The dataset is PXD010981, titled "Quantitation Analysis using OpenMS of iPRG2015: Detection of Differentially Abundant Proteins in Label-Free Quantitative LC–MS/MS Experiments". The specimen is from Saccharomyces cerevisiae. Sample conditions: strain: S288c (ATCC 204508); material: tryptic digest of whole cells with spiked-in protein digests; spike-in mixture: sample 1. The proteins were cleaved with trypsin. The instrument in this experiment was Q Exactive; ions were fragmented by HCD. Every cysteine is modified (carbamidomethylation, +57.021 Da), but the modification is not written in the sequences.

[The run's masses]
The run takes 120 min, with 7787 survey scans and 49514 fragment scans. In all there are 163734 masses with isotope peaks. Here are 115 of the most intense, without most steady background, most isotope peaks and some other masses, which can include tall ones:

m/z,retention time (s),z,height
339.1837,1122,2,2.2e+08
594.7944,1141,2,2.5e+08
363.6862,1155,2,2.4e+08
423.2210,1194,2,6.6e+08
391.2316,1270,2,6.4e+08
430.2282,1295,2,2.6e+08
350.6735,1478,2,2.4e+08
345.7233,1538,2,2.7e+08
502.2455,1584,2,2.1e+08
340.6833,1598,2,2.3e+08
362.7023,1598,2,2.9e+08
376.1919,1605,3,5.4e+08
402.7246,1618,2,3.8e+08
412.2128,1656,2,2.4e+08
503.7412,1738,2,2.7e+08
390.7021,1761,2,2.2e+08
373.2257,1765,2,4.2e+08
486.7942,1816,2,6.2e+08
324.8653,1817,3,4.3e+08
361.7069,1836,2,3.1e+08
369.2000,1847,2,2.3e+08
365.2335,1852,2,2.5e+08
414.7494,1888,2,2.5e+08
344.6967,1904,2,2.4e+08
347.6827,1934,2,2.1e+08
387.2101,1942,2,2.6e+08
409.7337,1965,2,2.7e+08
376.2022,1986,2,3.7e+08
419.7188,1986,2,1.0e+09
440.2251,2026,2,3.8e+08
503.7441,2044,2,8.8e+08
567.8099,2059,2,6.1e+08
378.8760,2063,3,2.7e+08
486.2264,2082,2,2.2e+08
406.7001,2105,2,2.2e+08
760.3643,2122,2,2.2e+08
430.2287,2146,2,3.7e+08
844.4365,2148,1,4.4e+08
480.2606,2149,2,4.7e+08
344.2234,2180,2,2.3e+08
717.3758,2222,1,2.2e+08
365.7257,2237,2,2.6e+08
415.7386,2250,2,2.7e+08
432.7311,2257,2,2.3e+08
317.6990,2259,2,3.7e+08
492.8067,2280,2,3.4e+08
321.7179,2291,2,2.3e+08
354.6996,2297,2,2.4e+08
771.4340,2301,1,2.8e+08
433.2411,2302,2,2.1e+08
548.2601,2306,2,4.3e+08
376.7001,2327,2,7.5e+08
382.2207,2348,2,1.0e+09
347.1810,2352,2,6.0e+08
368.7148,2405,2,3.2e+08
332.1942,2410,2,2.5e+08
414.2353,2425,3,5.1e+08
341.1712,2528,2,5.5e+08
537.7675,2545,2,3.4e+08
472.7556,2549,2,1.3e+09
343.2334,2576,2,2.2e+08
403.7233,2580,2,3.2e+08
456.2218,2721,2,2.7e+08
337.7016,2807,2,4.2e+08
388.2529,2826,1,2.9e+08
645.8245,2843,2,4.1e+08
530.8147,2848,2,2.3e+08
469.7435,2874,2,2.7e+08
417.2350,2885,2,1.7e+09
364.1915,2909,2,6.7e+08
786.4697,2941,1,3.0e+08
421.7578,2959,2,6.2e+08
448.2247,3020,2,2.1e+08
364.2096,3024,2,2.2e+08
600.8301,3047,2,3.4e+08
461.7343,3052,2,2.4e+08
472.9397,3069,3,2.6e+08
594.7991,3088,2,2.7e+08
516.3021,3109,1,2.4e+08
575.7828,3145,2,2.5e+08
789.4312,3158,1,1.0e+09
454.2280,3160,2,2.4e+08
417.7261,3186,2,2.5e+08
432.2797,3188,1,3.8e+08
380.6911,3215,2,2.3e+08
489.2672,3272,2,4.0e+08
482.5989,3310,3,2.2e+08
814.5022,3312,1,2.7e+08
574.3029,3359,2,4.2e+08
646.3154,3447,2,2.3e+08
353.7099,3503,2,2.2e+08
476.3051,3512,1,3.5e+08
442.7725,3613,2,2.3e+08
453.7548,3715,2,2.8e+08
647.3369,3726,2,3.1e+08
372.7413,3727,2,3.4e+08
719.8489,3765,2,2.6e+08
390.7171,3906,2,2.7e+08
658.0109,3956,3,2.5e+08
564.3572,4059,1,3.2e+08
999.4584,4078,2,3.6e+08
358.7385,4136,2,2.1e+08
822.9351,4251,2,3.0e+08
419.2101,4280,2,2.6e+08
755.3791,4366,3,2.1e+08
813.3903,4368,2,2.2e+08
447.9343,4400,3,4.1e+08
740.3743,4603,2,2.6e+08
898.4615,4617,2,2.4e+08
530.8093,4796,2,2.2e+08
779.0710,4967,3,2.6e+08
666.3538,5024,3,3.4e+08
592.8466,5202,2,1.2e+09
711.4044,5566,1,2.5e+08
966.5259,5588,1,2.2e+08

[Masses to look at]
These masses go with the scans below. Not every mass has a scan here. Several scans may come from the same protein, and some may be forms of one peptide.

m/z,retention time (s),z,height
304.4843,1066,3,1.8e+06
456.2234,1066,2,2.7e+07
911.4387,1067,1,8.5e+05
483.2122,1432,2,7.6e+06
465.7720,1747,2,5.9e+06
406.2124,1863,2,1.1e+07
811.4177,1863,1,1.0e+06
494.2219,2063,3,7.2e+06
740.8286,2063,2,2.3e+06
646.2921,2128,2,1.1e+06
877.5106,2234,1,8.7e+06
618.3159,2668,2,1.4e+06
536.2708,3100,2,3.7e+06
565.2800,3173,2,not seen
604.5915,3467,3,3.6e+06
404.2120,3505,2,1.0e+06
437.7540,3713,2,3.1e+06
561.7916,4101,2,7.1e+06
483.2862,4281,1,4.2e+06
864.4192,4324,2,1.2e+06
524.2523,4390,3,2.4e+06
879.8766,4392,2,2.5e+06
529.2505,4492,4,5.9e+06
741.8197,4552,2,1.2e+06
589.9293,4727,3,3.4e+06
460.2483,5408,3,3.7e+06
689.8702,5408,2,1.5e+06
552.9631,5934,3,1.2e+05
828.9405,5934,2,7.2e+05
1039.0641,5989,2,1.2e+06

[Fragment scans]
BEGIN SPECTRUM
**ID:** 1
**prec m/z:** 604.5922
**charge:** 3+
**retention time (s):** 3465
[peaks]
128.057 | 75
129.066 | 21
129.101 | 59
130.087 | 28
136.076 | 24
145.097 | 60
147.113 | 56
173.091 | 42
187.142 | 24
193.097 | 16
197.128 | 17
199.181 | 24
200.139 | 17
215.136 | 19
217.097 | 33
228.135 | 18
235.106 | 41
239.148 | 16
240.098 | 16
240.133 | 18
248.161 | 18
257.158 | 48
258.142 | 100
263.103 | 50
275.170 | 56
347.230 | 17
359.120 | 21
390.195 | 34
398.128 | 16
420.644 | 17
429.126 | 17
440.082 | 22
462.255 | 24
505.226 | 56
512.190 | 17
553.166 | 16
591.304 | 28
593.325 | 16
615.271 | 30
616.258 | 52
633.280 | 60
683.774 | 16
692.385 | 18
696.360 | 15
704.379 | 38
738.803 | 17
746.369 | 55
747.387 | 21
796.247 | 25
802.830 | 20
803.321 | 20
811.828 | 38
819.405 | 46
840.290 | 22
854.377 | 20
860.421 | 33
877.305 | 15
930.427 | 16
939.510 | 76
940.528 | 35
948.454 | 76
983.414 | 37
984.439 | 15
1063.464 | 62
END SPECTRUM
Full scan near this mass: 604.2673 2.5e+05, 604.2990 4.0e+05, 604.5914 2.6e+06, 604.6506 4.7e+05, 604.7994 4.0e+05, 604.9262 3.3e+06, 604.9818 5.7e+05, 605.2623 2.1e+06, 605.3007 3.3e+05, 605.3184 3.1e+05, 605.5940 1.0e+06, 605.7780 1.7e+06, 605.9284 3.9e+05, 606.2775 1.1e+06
Fragment assignments: no ion series assigned
Likeliest peptide: no confident match

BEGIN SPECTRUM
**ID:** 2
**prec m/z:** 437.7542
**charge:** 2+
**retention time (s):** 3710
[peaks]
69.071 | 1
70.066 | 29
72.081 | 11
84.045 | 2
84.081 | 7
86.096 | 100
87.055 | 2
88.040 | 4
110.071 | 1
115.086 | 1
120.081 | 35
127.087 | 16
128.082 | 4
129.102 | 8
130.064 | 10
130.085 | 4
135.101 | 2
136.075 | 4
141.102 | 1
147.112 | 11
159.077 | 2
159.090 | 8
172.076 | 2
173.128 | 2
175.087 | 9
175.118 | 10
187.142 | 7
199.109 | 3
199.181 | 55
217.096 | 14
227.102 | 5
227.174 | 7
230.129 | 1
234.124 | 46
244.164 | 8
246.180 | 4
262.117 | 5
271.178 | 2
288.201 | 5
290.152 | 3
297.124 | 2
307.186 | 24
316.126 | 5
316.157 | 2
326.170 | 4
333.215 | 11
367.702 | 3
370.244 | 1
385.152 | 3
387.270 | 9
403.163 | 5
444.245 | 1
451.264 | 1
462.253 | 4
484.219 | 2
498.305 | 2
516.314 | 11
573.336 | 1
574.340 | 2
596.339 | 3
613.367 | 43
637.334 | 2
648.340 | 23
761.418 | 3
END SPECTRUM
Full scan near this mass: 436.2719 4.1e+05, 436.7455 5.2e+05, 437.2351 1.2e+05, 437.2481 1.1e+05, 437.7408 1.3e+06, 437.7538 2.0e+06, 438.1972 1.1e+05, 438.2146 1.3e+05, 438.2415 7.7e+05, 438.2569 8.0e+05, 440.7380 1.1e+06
Fragment assignments:
- Imm-V, 72.081
- Imm-E-H2O, 84.045
- Imm-K-NH3, 84.081
- Imm-L/I, 86.096
- y1-H2O, 129.102
- y1-NH3, 130.085
- y1, 147.112
- Imm-W, 159.090
- a2, 199.181
- b2, 227.174
- y2, 246.180
- y5-NH3 2+, 316.157
- y3, 333.215
- internal-WES-H2O, 385.152
- internal-WES, 403.163
- y4-H2O, 444.245
- y4, 462.253
- y5, 648.340
- y6, 761.418
Likeliest peptide: LIWESVK
Estimated probability: 90%

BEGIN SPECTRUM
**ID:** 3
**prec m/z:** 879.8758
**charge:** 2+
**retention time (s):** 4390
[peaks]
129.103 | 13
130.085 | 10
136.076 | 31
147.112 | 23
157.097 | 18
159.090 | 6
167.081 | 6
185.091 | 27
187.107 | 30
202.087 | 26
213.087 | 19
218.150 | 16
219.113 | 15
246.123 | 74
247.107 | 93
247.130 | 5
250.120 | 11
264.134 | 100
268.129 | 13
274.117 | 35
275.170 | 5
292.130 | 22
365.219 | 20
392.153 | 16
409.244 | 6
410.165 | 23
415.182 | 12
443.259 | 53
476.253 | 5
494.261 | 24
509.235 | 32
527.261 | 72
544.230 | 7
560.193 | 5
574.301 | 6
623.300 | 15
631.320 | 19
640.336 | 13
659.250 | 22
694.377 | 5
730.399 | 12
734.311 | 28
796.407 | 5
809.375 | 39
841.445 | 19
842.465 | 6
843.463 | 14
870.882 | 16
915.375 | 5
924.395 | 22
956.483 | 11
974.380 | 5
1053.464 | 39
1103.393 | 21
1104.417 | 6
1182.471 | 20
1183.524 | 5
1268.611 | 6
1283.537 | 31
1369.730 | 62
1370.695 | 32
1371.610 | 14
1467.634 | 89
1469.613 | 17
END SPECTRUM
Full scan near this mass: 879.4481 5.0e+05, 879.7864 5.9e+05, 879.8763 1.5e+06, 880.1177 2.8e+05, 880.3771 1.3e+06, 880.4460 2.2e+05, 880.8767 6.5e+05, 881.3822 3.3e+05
Fragment assignments:
- y1-H2O, 129.103
- y1-NH3, 130.085
- Imm-Y, 136.076
- y1, 147.112
- Imm-W, 159.090
- y2, 218.150
- a2, 264.134
- b2-H2O, 274.117
- b2, 292.130
- y3, 365.219
- internal-PSTE, 415.182
- y4-H2O, 476.253
- y4, 494.261
- y5, 623.300
- internal-PSTEED, 659.250
- y12 2+, 734.311
- y6, 809.375
- precursor-H2O 2+, 870.882
- y7, 924.395
- y8, 1053.464
- y10, 1283.537
- y12, 1467.634
Likeliest peptide: QYPSTEEDWEEFAK
Estimated probability: 99%

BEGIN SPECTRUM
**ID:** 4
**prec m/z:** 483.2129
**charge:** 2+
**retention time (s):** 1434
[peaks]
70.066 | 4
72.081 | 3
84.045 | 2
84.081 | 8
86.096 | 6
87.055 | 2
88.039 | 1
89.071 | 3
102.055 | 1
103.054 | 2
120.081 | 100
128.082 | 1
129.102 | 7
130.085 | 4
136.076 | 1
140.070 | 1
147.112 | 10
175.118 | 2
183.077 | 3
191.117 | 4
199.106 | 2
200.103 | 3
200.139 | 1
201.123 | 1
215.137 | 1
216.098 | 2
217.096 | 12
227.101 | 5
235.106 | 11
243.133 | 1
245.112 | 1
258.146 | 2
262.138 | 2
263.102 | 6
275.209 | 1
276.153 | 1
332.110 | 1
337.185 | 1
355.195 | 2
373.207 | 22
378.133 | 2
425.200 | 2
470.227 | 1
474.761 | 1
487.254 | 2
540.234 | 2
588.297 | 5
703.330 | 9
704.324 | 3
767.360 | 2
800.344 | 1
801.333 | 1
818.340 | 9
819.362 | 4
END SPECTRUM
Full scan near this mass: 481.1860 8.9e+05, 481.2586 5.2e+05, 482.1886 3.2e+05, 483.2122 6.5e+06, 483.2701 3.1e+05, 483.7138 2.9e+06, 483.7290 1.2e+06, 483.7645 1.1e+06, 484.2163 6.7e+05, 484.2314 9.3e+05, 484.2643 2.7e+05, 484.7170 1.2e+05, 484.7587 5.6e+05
Fragment assignments:
- Imm-P, 70.066
- Imm-E-H2O, 84.045
- Imm-K-NH3, 84.081
- Imm-N, 87.055
- Imm-D, 88.039
- Imm-E, 102.055
- Imm-F, 120.081
- y1-H2O, 129.102
- y1-NH3, 130.085
- y1, 147.112
- internal-PE-CO, 199.106
- internal-TN, 216.098
- internal-PE, 227.101
- a2, 235.106
- y2-H2O, 258.146
- b2, 263.102
- y2, 276.153
- internal-DDT, 332.110
- y3-H2O, 355.195
- y3, 373.207
- b3, 378.133
- y4-NH3, 470.227
- y4, 487.254
- y5, 588.297
- y6, 703.330
- y7-H2O, 800.344
- y7-NH3, 801.333
- y7, 818.340
Likeliest peptide: FDDTNPEK
Estimated probability: 99%

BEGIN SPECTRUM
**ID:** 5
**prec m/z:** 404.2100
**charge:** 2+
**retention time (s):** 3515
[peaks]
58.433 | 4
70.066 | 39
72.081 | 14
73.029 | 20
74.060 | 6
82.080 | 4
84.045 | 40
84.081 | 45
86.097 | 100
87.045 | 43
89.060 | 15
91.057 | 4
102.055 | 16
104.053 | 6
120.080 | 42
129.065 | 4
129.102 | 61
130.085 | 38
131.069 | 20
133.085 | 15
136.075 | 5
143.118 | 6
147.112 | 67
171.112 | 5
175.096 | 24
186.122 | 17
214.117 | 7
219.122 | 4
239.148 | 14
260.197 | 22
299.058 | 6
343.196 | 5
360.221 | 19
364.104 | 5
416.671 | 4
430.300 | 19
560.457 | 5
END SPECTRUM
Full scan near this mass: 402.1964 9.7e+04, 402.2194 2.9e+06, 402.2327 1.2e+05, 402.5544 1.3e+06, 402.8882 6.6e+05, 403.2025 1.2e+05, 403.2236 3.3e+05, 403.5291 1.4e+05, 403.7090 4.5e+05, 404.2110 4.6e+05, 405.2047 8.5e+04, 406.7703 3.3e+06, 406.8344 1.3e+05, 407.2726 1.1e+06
Fragment assignments: no ion series assigned
Likeliest peptide: unidentified

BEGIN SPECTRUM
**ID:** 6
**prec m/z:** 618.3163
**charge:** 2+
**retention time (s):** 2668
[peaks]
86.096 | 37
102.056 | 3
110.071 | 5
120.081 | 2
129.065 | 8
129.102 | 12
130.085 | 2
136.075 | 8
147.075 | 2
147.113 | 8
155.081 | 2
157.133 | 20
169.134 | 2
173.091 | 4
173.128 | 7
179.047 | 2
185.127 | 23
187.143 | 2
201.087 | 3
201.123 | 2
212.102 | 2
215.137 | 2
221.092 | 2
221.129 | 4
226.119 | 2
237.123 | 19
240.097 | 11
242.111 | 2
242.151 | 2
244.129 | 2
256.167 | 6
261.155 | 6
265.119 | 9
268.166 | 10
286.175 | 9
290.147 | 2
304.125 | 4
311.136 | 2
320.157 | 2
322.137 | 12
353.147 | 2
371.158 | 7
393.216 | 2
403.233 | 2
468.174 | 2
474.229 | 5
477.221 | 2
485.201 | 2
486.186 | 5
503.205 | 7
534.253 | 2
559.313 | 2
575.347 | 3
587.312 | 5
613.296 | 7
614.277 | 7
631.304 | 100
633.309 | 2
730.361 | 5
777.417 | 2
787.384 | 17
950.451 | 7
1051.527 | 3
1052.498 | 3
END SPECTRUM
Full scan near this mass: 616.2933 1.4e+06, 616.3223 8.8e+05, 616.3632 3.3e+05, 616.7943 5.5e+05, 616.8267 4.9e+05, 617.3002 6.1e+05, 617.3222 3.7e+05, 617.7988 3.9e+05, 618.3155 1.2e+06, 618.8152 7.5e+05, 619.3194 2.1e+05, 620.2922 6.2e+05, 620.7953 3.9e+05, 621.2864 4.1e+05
Fragment assignments:
- Imm-L/I, 86.096
- Imm-E, 102.056
- y1-H2O, 129.102
- y1-NH3, 130.085
- Imm-Y, 136.075
- y1, 147.113
- internal-PG, 155.081
- a2, 157.133
- internal-AT, 173.091
- b2, 185.127
- internal-YG, 221.092
- internal-TY-CO, 237.123
- internal-PGS, 242.111
- y2-NH3, 244.129
- y2, 261.155
- internal-TY, 265.119
- b3-H2O, 268.166
- b3, 286.175
- internal-YGV, 320.157
- internal-TYG, 322.137
- internal-PGSE, 371.158
- internal-PGSEN, 485.201
- y5, 534.253
- b6-H2O, 587.312
- y6-H2O, 613.296
- y6-NH3, 614.277
- y6, 631.304
- y7, 730.361
- y8, 787.384
- y9, 950.451
Likeliest peptide: LATYGVPGSENK
Estimated probability: 99%

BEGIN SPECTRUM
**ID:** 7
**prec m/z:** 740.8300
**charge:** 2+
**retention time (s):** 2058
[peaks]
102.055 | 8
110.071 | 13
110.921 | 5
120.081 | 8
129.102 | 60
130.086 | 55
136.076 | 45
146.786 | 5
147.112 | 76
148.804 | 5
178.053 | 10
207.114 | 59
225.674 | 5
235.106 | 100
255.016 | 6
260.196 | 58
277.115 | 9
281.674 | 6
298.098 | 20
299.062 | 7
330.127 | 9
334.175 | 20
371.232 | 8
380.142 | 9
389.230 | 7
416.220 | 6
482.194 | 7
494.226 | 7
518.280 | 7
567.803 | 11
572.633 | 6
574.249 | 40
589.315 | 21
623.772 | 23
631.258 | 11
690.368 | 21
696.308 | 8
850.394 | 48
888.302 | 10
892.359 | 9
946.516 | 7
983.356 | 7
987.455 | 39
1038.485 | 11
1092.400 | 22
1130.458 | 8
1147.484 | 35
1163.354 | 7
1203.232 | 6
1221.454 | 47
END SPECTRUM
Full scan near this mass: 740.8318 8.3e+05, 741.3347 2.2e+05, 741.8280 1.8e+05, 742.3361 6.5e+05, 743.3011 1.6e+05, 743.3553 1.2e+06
Fragment assignments:
- Imm-E, 102.055
- Imm-H, 110.071
- y1-H2O, 129.102
- y1-NH3, 130.086
- Imm-Y, 136.076
- y1, 147.112
- a2, 207.114
- b2, 235.106
- y2, 260.196
- internal-CH, 298.098
- internal-AEE, 330.127
- b3, 334.175
- y3-H2O, 371.232
- b8 2+, 482.194
- y8 2+, 494.226
- y4, 518.280
- y9 2+, 574.249
- y5, 589.315
- y10 2+, 623.772
- b5, 631.258
- y6, 690.368
- y11-H2O 2+, 696.308
- y7, 850.394
- y8, 987.455
- y9-NH3, 1130.458
- y9, 1147.484
- b10, 1221.454
Likeliest peptide: AYVCHCTAEEIK
Estimated probability: 99%

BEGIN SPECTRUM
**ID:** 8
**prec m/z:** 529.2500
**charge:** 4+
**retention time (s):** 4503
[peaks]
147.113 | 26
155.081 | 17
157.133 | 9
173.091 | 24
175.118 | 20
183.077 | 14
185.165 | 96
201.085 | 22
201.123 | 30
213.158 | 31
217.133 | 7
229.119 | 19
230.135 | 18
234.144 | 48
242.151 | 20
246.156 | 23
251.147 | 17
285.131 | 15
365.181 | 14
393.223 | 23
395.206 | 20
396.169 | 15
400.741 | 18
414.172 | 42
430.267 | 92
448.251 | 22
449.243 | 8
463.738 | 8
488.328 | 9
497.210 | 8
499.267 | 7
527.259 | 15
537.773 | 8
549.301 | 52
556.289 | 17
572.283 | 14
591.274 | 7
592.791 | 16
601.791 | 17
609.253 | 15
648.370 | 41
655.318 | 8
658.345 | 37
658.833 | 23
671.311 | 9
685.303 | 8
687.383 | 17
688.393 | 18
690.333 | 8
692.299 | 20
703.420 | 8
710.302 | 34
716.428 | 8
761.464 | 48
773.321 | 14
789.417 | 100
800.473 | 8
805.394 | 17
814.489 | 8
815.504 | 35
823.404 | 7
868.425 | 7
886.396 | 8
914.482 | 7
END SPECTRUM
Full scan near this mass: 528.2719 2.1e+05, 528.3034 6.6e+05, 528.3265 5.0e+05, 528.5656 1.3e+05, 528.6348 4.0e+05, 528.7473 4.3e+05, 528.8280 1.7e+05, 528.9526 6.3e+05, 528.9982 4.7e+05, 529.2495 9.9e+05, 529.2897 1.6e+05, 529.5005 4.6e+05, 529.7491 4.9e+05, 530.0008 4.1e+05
Fragment assignments: no ion series assigned
Likeliest peptide: none found

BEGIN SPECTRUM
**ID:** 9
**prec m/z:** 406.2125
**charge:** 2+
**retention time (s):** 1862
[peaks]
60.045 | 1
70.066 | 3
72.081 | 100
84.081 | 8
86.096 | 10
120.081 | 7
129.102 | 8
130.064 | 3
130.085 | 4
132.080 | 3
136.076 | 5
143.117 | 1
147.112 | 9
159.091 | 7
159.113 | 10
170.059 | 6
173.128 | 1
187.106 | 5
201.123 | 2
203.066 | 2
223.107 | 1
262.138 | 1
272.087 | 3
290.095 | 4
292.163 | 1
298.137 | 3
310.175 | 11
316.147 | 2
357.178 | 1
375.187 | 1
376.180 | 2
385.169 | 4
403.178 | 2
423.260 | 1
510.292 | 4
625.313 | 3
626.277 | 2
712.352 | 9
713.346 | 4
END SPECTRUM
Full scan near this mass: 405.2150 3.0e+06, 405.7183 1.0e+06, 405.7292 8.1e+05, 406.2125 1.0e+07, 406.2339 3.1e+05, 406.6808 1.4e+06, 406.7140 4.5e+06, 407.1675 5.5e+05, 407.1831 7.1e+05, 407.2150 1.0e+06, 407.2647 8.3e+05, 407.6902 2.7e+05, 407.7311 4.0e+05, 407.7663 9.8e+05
Fragment assignments:
- Imm-S, 60.045
- Imm-V, 72.081
- Imm-K-NH3, 84.081
- Imm-L/I, 86.096
- y1-H2O, 129.102
- y1-NH3, 130.085
- Imm-Y, 136.076
- y1, 147.112
- a2, 159.113
- internal-SL-CO, 173.128
- b2, 187.106
- internal-SL, 201.123
- internal-SD, 203.066
- internal-SDS-H2O, 272.087
- internal-SDS, 290.095
- y2-H2O, 292.163
- internal-DSL-H2O, 298.137
- y2, 310.175
- internal-DSL, 316.147
- internal-SDSL, 403.178
- y3, 423.260
- y4, 510.292
- y5, 625.313
- y6, 712.352
Likeliest peptide: VSDSLYK
Estimated probability: 99%

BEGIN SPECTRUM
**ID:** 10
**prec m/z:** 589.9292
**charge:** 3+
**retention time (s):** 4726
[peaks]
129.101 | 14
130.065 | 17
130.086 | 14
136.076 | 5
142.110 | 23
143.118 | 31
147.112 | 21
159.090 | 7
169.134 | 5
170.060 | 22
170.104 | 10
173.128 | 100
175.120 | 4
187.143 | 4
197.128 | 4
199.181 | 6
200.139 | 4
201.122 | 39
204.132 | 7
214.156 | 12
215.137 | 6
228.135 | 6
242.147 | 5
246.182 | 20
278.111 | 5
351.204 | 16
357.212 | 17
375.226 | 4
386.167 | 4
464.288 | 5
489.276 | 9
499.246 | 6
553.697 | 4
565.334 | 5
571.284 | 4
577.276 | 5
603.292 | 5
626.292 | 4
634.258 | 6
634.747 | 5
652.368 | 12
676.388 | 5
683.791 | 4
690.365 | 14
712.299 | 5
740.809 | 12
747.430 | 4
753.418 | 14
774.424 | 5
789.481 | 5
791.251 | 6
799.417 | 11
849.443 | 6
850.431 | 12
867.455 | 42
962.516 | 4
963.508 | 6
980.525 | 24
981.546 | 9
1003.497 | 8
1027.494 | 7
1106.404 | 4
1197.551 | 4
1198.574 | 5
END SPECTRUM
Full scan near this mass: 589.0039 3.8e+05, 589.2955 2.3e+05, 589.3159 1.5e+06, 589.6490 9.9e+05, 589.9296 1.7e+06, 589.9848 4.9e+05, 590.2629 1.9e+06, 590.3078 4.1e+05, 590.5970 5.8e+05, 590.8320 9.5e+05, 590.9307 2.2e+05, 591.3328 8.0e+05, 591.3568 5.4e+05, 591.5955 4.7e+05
Fragment assignments: no ion series assigned
Likeliest peptide: none found

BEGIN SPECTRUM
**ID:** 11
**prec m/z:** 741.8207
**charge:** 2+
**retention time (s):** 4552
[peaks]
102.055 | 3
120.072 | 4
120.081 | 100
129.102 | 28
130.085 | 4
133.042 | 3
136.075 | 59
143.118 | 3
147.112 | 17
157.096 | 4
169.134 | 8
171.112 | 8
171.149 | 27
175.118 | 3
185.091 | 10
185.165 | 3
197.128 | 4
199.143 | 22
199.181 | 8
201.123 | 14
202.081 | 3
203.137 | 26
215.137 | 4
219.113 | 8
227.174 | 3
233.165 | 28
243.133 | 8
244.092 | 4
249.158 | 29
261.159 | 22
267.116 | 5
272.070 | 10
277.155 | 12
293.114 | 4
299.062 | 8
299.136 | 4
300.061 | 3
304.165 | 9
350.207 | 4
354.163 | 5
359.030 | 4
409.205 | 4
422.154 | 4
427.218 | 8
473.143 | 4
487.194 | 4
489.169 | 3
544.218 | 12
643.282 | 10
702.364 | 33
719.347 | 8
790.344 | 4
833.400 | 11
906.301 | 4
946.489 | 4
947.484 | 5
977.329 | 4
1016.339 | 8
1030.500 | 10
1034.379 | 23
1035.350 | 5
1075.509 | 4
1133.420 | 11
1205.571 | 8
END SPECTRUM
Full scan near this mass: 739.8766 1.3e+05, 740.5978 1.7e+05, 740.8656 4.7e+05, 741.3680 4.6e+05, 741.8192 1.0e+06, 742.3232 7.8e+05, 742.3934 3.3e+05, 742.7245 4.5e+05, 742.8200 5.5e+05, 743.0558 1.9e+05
Fragment assignments:
- a1, 102.055
- Imm-F, 120.081
- Imm-C(cam), 133.042
- y2, 203.137
- b2-H2O, 272.070
- internal-GVF, 304.165
- y3, 350.207
- b4-H2O, 473.143
- internal-PTCGA, 487.194
- internal-PTCGAG, 544.218
- b8, 906.301
- b9, 977.329
- b10-H2O, 1016.339
- b10, 1034.379
- b11, 1133.420
Likeliest peptide: ECSNPTCGAGVFLA
Estimated probability: 75%
Lower-ranked matches: another sequence or form (25%)

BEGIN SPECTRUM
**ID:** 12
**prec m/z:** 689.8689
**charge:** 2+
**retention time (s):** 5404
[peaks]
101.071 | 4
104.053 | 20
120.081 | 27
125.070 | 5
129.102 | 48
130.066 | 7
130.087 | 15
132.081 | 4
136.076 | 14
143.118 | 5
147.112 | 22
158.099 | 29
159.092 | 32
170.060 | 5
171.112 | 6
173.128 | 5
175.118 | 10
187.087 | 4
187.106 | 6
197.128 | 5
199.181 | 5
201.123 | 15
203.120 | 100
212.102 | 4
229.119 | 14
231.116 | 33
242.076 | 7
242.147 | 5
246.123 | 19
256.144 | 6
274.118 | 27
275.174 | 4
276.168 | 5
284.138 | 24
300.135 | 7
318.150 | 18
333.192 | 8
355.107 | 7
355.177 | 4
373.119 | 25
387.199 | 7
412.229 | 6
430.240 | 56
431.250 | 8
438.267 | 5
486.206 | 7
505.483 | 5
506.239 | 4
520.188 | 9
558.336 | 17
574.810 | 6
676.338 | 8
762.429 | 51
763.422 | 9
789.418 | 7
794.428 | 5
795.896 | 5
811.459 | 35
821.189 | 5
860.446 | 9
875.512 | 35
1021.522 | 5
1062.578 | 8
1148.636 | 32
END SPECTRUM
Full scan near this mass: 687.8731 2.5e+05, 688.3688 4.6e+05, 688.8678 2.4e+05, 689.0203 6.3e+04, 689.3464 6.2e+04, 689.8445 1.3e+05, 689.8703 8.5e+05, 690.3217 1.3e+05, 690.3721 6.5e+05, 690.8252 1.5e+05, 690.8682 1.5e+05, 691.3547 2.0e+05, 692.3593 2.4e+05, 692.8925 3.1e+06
Fragment assignments:
- Imm-M, 104.053
- Imm-F, 120.081
- y1-H2O, 129.102
- y1-NH3, 130.087
- internal-LG-CO, 143.118
- y1, 147.112
- Imm-W, 159.092
- internal-LG, 171.112
- internal-VS, 187.106
- a2, 203.120
- b2, 231.116
- internal-SW-CO, 246.123
- internal-PW-CO, 256.144
- internal-SW, 274.118
- internal-FK, 276.168
- internal-PW, 284.138
- b3-H2O, 300.135
- b3, 318.150
- y2, 333.192
- internal-SWL, 387.199
- y3, 430.240
- y7 2+, 438.267
- y4, 558.336
- y9 2+, 574.810
- y6, 762.429
- y7, 875.512
- y9, 1148.636
Likeliest peptide: MVSWLGFKPWK
Estimated probability: 99%

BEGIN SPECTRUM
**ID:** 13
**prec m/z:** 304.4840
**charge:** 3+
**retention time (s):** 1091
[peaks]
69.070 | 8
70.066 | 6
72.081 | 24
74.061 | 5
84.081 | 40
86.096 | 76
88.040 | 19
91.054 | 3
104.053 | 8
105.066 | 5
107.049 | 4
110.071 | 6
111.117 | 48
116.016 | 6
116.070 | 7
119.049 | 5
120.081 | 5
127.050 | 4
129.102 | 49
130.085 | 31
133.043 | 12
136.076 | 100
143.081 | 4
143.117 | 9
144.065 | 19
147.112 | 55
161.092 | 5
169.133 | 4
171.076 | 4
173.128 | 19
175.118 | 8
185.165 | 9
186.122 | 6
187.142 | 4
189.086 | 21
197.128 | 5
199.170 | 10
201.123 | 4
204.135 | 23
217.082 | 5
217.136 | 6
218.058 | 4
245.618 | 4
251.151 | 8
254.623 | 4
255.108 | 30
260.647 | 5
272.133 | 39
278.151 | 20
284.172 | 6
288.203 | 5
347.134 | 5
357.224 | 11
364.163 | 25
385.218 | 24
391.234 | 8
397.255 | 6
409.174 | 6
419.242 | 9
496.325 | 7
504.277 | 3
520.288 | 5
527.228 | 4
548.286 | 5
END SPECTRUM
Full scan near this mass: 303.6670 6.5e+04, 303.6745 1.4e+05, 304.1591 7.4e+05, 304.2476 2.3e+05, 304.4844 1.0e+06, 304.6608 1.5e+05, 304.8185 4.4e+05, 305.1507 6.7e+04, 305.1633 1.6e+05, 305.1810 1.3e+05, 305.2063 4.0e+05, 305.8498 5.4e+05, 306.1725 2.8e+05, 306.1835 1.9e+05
Fragment assignments:
- y1 2+, 74.061
- Imm-K-NH3, 84.081
- Imm-L/I, 86.096
- a1, 88.040
- y1-H2O, 129.102
- y1-NH3, 130.085
- Imm-C(cam), 133.043
- Imm-Y, 136.076
- y1, 147.112
- y2-H2O, 186.122
- y2, 204.135
- internal-CG, 218.058
- b2-NH3, 255.108
- b2, 272.133
- y3-NH3, 347.134
- a3, 357.224
- y3, 364.163
- b3, 385.218
- a4, 520.288
- y4, 527.228
- b4, 548.286
Likeliest peptide: DRLYCGK
Estimated probability: 99%

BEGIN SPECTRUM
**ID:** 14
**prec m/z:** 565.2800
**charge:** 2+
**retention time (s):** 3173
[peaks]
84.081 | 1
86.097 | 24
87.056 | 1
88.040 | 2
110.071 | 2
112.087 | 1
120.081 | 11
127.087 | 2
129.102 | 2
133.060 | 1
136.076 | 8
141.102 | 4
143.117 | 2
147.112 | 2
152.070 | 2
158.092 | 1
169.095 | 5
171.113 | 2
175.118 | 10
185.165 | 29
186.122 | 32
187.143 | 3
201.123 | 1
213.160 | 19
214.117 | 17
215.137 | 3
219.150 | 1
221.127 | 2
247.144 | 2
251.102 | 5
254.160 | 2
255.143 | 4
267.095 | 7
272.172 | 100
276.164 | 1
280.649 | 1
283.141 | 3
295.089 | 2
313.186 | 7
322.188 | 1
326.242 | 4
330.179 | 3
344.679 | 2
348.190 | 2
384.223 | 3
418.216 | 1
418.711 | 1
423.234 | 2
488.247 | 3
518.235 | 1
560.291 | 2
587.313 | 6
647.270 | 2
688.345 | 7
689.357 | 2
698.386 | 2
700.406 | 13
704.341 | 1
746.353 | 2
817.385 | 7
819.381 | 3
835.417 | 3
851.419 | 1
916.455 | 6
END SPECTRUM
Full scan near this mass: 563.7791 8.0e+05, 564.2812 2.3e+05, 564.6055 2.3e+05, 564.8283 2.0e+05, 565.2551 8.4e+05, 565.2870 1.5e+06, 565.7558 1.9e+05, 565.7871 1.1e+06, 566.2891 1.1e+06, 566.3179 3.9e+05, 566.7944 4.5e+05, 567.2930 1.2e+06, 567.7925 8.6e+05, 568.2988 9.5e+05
Fragment assignments:
- a1, 87.056
- Imm-D, 88.040
- Imm-R-NH3, 112.087
- internal-VA-CO, 143.117
- y1-NH3, 158.092
- internal-VA, 171.113
- y1, 175.118
- a2, 186.122
- b2, 214.117
- y2-H2O, 254.160
- y2-NH3, 255.143
- y2, 272.172
- b3, 313.186
- b4, 384.223
- y4, 518.235
- y5, 647.270
- y6, 746.353
- y7, 817.385
- y8, 916.455
Likeliest peptide: NVVAVEMDPR
Estimated probability: 90%

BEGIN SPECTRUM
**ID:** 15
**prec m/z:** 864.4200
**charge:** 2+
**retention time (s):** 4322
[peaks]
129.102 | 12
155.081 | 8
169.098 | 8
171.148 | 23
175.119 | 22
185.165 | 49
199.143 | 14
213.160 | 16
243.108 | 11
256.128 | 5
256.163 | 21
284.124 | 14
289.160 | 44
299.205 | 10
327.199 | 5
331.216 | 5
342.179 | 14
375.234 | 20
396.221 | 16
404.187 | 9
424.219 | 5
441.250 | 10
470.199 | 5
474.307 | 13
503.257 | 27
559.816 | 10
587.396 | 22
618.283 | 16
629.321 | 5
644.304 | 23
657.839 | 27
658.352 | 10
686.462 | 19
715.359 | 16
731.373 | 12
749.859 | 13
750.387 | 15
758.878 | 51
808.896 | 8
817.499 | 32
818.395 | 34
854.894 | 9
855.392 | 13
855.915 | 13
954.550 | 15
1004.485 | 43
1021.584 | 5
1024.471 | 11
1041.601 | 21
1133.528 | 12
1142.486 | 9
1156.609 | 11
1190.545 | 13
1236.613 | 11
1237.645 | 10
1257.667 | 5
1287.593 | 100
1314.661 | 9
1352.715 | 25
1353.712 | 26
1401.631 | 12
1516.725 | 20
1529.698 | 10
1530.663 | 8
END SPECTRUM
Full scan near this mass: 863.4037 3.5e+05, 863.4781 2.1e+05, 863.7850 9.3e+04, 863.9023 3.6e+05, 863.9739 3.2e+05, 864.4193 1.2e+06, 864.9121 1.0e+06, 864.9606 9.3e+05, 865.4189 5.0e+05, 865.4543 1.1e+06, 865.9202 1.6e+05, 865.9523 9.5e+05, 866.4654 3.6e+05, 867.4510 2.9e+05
Fragment assignments:
- internal-PG, 155.081
- a2, 171.148
- y1, 175.119
- b2, 199.143
- internal-GAN, 243.108
- b3, 256.163
- internal-PGE, 284.124
- y2, 289.160
- a4, 299.205
- b4, 327.199
- internal-VGAN, 342.179
- y3, 404.187
- b5-NH3, 424.219
- b5, 441.250
- y4, 503.257
- y5, 618.283
- y11 2+, 644.304
- y6, 731.373
- y7, 818.395
- precursor-NH3 2+, 855.915
- y8, 1004.485
- y9, 1133.528
- y10, 1190.545
- y11, 1287.593
- y12, 1401.631
- y14, 1529.698
Likeliest peptide: VVGANPGEWSIDVDNR
Estimated probability: 99%

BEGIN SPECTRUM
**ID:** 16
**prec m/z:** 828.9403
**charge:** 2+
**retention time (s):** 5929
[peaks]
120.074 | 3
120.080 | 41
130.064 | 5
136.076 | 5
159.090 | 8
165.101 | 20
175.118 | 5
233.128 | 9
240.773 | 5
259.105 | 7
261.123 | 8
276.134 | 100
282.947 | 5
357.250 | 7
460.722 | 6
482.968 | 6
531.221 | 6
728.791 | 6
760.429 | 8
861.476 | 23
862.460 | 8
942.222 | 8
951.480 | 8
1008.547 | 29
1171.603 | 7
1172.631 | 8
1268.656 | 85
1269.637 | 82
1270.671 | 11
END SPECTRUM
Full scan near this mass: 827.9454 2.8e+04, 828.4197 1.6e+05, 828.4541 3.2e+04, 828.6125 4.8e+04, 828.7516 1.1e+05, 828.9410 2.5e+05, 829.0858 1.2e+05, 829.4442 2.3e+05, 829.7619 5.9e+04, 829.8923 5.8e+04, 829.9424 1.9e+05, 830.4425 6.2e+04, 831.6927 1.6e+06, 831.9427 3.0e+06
Fragment assignments:
- Imm-F, 120.080
- Imm-Y, 136.076
- y1, 175.118
- internal-PY-CO, 233.128
- b2-NH3, 259.105
- internal-PY, 261.123
- b2, 276.134
- y7, 760.429
- y8, 861.476
- y9, 1008.547
- y10, 1171.603
- y11, 1268.656
Likeliest peptide: FQIPYFTTSGIQVR
Estimated probability: 99%

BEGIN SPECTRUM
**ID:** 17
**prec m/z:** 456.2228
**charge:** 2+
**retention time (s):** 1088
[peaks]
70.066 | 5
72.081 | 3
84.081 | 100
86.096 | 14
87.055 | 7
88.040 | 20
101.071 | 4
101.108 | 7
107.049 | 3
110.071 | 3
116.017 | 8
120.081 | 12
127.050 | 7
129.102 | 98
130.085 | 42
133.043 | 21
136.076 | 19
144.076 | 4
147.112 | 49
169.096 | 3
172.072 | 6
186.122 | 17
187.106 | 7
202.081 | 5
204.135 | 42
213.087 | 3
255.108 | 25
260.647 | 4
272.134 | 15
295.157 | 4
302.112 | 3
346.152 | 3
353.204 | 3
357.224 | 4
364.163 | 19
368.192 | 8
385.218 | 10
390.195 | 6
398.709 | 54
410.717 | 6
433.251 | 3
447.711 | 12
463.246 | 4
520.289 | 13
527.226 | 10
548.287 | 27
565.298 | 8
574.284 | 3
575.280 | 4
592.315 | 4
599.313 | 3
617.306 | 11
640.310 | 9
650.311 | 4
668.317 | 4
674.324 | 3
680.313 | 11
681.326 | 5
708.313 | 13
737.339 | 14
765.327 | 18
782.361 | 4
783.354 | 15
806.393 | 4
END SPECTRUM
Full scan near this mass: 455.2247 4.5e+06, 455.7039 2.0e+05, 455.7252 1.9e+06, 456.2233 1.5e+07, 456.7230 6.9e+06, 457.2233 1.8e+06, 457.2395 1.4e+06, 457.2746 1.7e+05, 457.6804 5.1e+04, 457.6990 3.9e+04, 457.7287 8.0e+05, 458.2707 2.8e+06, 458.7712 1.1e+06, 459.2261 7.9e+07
The same neutral mass as scan 13, in a different charge state and at about the same time. Shared peaks include scan 13's b2, b3, b4, y1, y2, y3 and y4.
Fragment assignments:
- Imm-K-NH3, 84.081
- Imm-L/I, 86.096
- a1, 88.040
- Imm-K, 101.108
- y1-H2O, 129.102
- y1-NH3, 130.085
- Imm-C(cam), 133.043
- Imm-Y, 136.076
- y1, 147.112
- y2-H2O, 186.122
- y2-NH3, 187.106
- y2, 204.135
- b2-NH3, 255.108
- b2, 272.134
- y3-H2O, 346.152
- a3, 357.224
- y3, 364.163
- b3-NH3, 368.192
- b3, 385.218
- y6-NH3 2+, 390.195
- y6 2+, 398.709
- internal-RLY, 433.251
- precursor-NH3 2+, 447.711
- a4, 520.289
- y4, 527.226
- b4, 548.287
- y5, 640.310
- a5, 680.313
- b5, 708.313
- a6, 737.339
- b6, 765.327
Likeliest peptide: DRLYCGK
Estimated probability: 99%

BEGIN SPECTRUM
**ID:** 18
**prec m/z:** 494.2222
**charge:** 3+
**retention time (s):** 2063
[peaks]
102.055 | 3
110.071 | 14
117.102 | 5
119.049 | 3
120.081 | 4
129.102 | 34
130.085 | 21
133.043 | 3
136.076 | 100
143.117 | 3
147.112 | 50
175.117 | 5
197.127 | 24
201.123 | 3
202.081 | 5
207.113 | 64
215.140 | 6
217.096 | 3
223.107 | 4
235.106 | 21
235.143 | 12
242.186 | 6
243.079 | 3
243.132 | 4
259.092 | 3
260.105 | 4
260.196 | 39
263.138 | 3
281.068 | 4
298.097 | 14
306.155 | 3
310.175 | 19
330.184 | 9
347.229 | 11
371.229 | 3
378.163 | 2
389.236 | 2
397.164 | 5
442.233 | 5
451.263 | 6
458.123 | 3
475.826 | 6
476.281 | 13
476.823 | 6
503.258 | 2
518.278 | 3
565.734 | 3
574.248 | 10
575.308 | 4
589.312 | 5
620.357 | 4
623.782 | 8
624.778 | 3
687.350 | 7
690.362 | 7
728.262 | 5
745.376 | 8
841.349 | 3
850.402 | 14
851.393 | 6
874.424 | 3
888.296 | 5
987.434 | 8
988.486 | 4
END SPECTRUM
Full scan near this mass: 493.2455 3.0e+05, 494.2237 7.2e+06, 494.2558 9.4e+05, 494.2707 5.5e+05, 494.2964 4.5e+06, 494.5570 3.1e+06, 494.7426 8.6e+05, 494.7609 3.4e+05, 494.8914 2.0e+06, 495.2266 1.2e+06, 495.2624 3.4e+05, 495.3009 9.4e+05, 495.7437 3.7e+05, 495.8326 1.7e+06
Same neutral mass as scan 7, at another charge and at about the same time. The peaks in common include scan 7's y2, y4, y5, y6, y7, y8, y9 2+ and y10 2+.
Fragment assignments:
- Imm-E, 102.055
- Imm-H, 110.071
- y1-H2O, 129.102
- y1-NH3, 130.085
- Imm-C(cam), 133.043
- Imm-Y, 136.076
- y1, 147.112
- a2, 207.113
- internal-EI-CO, 215.140
- b2-H2O, 217.096
- b2, 235.106
- internal-YV-CO, 235.143
- y2-H2O, 242.186
- internal-EI, 243.132
- internal-EE, 259.092
- internal-VC, 260.105
- y2, 260.196
- internal-YV, 263.138
- internal-CH, 298.097
- y3-H2O, 371.229
- y3, 389.236
- internal-VCH, 397.164
- internal-CHC, 458.123
- y4, 518.278
- y9-NH3 2+, 565.734
- y9 2+, 574.248
- y5, 589.312
- y10 2+, 623.782
- y6, 690.362
- y7, 850.402
- y8, 987.434
Likeliest peptide: AYVCHCTAEEIK
Estimated probability: 99%

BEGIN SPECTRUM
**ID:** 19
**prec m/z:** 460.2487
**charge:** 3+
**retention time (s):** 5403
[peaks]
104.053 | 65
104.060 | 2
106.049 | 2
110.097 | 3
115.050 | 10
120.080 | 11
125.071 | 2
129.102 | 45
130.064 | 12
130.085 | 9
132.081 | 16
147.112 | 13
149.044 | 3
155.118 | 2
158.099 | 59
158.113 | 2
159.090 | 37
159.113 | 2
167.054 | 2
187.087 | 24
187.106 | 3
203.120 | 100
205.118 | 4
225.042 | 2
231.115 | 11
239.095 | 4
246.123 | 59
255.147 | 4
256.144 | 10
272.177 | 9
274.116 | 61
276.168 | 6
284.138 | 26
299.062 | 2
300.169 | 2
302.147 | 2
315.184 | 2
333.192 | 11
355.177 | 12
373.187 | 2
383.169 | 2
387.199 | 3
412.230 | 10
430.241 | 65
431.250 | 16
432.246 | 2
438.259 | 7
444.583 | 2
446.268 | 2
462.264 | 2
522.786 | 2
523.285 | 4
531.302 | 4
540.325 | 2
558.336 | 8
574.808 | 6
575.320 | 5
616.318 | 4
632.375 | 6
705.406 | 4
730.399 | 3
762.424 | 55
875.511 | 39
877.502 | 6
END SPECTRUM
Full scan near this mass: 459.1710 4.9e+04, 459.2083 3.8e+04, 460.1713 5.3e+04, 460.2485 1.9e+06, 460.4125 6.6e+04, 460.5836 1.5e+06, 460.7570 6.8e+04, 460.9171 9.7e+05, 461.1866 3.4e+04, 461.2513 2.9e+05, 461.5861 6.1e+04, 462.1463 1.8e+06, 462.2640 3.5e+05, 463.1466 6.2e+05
Same neutral mass as scan 12, at another charge and at about the same time. Recurring here: that scan's y1, y2, y3, y4, y6, y7, y7 2+ and y9 2+.
Fragment assignments:
- Imm-M, 104.053
- Imm-F, 120.080
- y1-H2O, 129.102
- y1-NH3, 130.085
- y1, 147.112
- Imm-W, 159.090
- internal-VS-CO, 159.113
- internal-VS, 187.106
- a2, 203.120
- b2, 231.115
- internal-SW-CO, 246.123
- internal-PW-CO, 256.144
- internal-WL-CO, 272.177
- internal-SW, 274.116
- internal-FK, 276.168
- internal-PW, 284.138
- internal-WL, 300.169
- y2, 333.192
- internal-VSW-H2O, 355.177
- internal-VSW, 373.187
- internal-SWL, 387.199
- y3-H2O, 412.230
- y3, 430.241
- y7 2+, 438.259
- y8-NH3 2+, 522.786
- y8 2+, 531.302
- y4-H2O, 540.325
- y4, 558.336
- y9 2+, 574.808
- y5, 705.406
- y6, 762.424
- y7, 875.511
Likeliest peptide: MVSWLGFKPWK
Estimated probability: 99%

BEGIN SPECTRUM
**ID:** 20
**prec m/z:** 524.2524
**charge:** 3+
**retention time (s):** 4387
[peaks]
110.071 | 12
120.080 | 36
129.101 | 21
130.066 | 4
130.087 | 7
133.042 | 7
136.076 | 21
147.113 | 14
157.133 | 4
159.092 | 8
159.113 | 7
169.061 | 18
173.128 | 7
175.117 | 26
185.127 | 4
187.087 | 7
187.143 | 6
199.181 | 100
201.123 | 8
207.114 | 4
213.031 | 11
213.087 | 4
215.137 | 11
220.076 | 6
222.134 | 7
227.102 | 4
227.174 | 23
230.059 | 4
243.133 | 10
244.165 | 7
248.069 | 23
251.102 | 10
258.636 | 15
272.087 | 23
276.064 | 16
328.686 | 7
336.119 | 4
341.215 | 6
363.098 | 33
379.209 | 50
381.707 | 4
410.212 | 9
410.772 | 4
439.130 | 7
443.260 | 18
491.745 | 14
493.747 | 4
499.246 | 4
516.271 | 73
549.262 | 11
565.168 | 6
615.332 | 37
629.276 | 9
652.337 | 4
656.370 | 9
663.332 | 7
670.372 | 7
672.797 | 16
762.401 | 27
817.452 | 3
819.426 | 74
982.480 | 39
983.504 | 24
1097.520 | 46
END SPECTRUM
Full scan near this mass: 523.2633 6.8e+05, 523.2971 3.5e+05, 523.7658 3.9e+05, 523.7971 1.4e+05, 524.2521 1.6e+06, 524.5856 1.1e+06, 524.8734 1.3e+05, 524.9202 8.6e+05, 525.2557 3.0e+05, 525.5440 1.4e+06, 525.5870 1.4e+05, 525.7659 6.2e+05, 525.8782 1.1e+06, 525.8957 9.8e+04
Fragment assignments:
- Imm-H, 110.071
- Imm-F, 120.080
- Imm-C(cam), 133.042
- Imm-Y, 136.076
- internal-LS-CO, 173.128
- y1, 175.117
- a2, 199.181
- internal-LS, 201.123
- internal-SC-CO, 220.076
- b2, 227.174
- internal-SC-H2O, 230.059
- internal-SC, 248.069
- y4 2+, 258.636
- internal-CD, 276.064
- internal-DYG, 336.119
- internal-SCD, 363.098
- y3, 379.209
- y6 2+, 381.707
- y7 2+, 410.212
- internal-CDY, 439.130
- y8 2+, 491.745
- y4-NH3, 499.246
- y4, 516.271
- y9 2+, 549.262
- y5, 615.332
- y10 2+, 629.276
- y11 2+, 672.797
- y6, 762.401
- y7, 819.426
- y8, 982.480
- y9, 1097.520
Likeliest peptide: LLSCDYGFVHGFR
Estimated probability: 99%

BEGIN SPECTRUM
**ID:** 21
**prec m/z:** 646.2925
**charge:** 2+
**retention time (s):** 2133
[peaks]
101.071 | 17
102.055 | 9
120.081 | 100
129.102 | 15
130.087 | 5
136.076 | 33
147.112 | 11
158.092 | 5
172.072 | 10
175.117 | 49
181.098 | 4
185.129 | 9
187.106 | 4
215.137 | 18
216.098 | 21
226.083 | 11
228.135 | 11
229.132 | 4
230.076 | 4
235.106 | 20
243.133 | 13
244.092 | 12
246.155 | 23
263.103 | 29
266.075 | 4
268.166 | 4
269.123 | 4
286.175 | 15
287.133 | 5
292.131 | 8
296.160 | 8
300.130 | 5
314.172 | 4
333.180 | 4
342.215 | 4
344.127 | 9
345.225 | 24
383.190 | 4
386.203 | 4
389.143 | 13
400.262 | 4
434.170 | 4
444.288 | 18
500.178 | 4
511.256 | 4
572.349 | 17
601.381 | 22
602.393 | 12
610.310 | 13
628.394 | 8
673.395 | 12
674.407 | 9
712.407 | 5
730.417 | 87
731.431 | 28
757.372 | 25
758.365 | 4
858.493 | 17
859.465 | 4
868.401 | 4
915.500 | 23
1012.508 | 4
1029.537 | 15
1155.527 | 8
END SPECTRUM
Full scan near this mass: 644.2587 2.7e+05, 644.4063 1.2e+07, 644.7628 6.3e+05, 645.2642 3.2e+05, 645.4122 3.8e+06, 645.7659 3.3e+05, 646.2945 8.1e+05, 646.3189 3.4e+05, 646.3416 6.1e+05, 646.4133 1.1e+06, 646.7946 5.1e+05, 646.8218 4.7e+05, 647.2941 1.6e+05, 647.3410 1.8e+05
Fragment assignments:
- Imm-Q, 101.071
- a1, 102.055
- Imm-F, 120.081
- y1-H2O, 129.102
- y1-NH3, 130.087
- Imm-Y, 136.076
- y1, 147.112
- a2, 216.098
- b2-H2O, 226.083
- b2, 244.092
- b3-H2O, 389.143
- y6, 610.310
- y7, 757.372
- y8-NH3, 868.401
Likeliest peptide: ENYQFSSSTTK
Estimated probability: 80%
Lower-ranked matches: another sequence or form (20%)

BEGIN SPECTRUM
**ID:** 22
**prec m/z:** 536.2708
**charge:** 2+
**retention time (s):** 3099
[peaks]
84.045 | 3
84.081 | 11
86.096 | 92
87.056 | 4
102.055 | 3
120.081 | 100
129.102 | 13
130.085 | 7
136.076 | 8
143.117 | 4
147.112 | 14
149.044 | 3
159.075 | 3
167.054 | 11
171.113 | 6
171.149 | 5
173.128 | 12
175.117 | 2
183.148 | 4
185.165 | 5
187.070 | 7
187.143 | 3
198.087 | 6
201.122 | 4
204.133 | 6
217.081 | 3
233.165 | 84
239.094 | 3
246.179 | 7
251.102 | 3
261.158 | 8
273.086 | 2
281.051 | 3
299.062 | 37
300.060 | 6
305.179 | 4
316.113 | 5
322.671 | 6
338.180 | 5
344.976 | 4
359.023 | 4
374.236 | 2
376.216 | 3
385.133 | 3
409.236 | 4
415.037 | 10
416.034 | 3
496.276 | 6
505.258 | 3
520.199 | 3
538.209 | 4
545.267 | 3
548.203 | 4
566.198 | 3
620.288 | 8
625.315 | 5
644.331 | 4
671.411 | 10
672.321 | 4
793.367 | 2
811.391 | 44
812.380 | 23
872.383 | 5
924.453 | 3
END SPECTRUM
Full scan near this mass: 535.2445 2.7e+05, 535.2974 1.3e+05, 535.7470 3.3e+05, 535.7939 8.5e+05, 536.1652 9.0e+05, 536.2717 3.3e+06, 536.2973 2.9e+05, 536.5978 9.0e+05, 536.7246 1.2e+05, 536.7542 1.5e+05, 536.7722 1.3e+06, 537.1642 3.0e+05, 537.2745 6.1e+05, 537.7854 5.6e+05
Fragment assignments:
- Imm-E-H2O, 84.045
- Imm-K-NH3, 84.081
- Imm-L/I, 86.096
- Imm-E, 102.055
- Imm-F, 120.081
- y1-H2O, 129.102
- y1-NH3, 130.085
- Imm-Y, 136.076
- internal-IG-CO, 143.117
- y1, 147.112
- internal-GE-CO, 159.075
- internal-IG, 171.113
- internal-GE, 187.070
- internal-ES, 217.081
- a2, 233.165
- y2, 246.179
- internal-SY, 251.102
- b2, 261.158
- internal-GEE, 316.113
- y3, 409.236
- y4, 496.276
- y5, 625.315
- y7-H2O, 793.367
- y7, 811.391
- y8, 924.453
Likeliest peptide: FIGEESYVK
Estimated probability: 99%

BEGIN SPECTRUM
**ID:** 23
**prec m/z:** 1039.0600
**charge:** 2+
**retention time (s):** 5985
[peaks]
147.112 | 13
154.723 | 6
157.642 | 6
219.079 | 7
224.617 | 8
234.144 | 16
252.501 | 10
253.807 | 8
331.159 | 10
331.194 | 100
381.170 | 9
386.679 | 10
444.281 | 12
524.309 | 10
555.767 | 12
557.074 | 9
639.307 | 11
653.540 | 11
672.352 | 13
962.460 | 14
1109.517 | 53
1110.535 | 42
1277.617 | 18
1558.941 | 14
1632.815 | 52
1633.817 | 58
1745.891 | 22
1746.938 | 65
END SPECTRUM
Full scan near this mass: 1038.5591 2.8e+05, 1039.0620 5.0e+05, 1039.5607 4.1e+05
Fragment assignments:
- y1, 147.112
- y2, 234.144
- y3, 331.194
- y4, 444.281
- b12 2+, 639.307
- b9, 962.460
- b10, 1109.517
- b12, 1277.617
- b15, 1632.815
- b15 M+1, 1633.817
- b16, 1745.891
Likeliest peptide: ARVDSFTNAFPAILEIPSK with an M+1 precursor
Estimated probability: 90%

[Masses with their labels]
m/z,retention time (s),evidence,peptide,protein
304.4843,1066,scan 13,DRLYCGK,RPS31
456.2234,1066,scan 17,DRLYCGK,RPS31
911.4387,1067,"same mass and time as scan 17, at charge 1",DRLYCGK,RPS31
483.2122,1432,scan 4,FDDTNPEK,GLN4
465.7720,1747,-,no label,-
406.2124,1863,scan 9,VSDSLYK,GLN4
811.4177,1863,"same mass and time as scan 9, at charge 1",VSDSLYK,GLN4
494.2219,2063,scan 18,AYVCHCTAEEIK,GLN4
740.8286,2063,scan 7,AYVCHCTAEEIK,GLN4
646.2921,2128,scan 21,ENYQFSSSTTK (uncertain),"MUP1, if the peptide is right"
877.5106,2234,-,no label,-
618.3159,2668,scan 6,LATYGVPGSENK,NUT1
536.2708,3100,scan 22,FIGEESYVK,INM1
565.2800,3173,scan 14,NVVAVEMDPR,DIM1
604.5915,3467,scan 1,no label,-
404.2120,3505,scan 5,no label,-
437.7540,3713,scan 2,LIWESVK,INM1
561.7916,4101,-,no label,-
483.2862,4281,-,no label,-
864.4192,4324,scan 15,VVGANPGEWSIDVDNR,INM1
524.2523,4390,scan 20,LLSCDYGFVHGFR,INM1
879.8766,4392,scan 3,QYPSTEEDWEEFAK,CKB1
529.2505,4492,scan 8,no label,-
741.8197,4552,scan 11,ECSNPTCGAGVFLA (uncertain),"RPS31, if the peptide is right"
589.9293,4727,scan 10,no label,-
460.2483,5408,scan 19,MVSWLGFKPWK,GLN4
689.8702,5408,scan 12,MVSWLGFKPWK,GLN4
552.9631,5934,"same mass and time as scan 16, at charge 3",FQIPYFTTSGIQVR,APM1
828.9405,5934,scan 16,FQIPYFTTSGIQVR,APM1
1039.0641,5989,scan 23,ARVDSFTNAFPAILEIPSK with an M+1 precursor,VMA7

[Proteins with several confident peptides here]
- Scans 2, 15, 20 and 22: 4 peptides of Inositol monophosphatase 1 (INM1, P38710). These scans cover residues 56-62, 70-78, 190-202 and 246-261 of its 295 residues.
- Scans 4, 7, 9, 12, 18 and 19: 4 peptides of Glutamine--tRNA ligase (GLN4, P13188). These scans cover residues 30-36, 290-297, 309-319 and 343-354 of its 809 residues.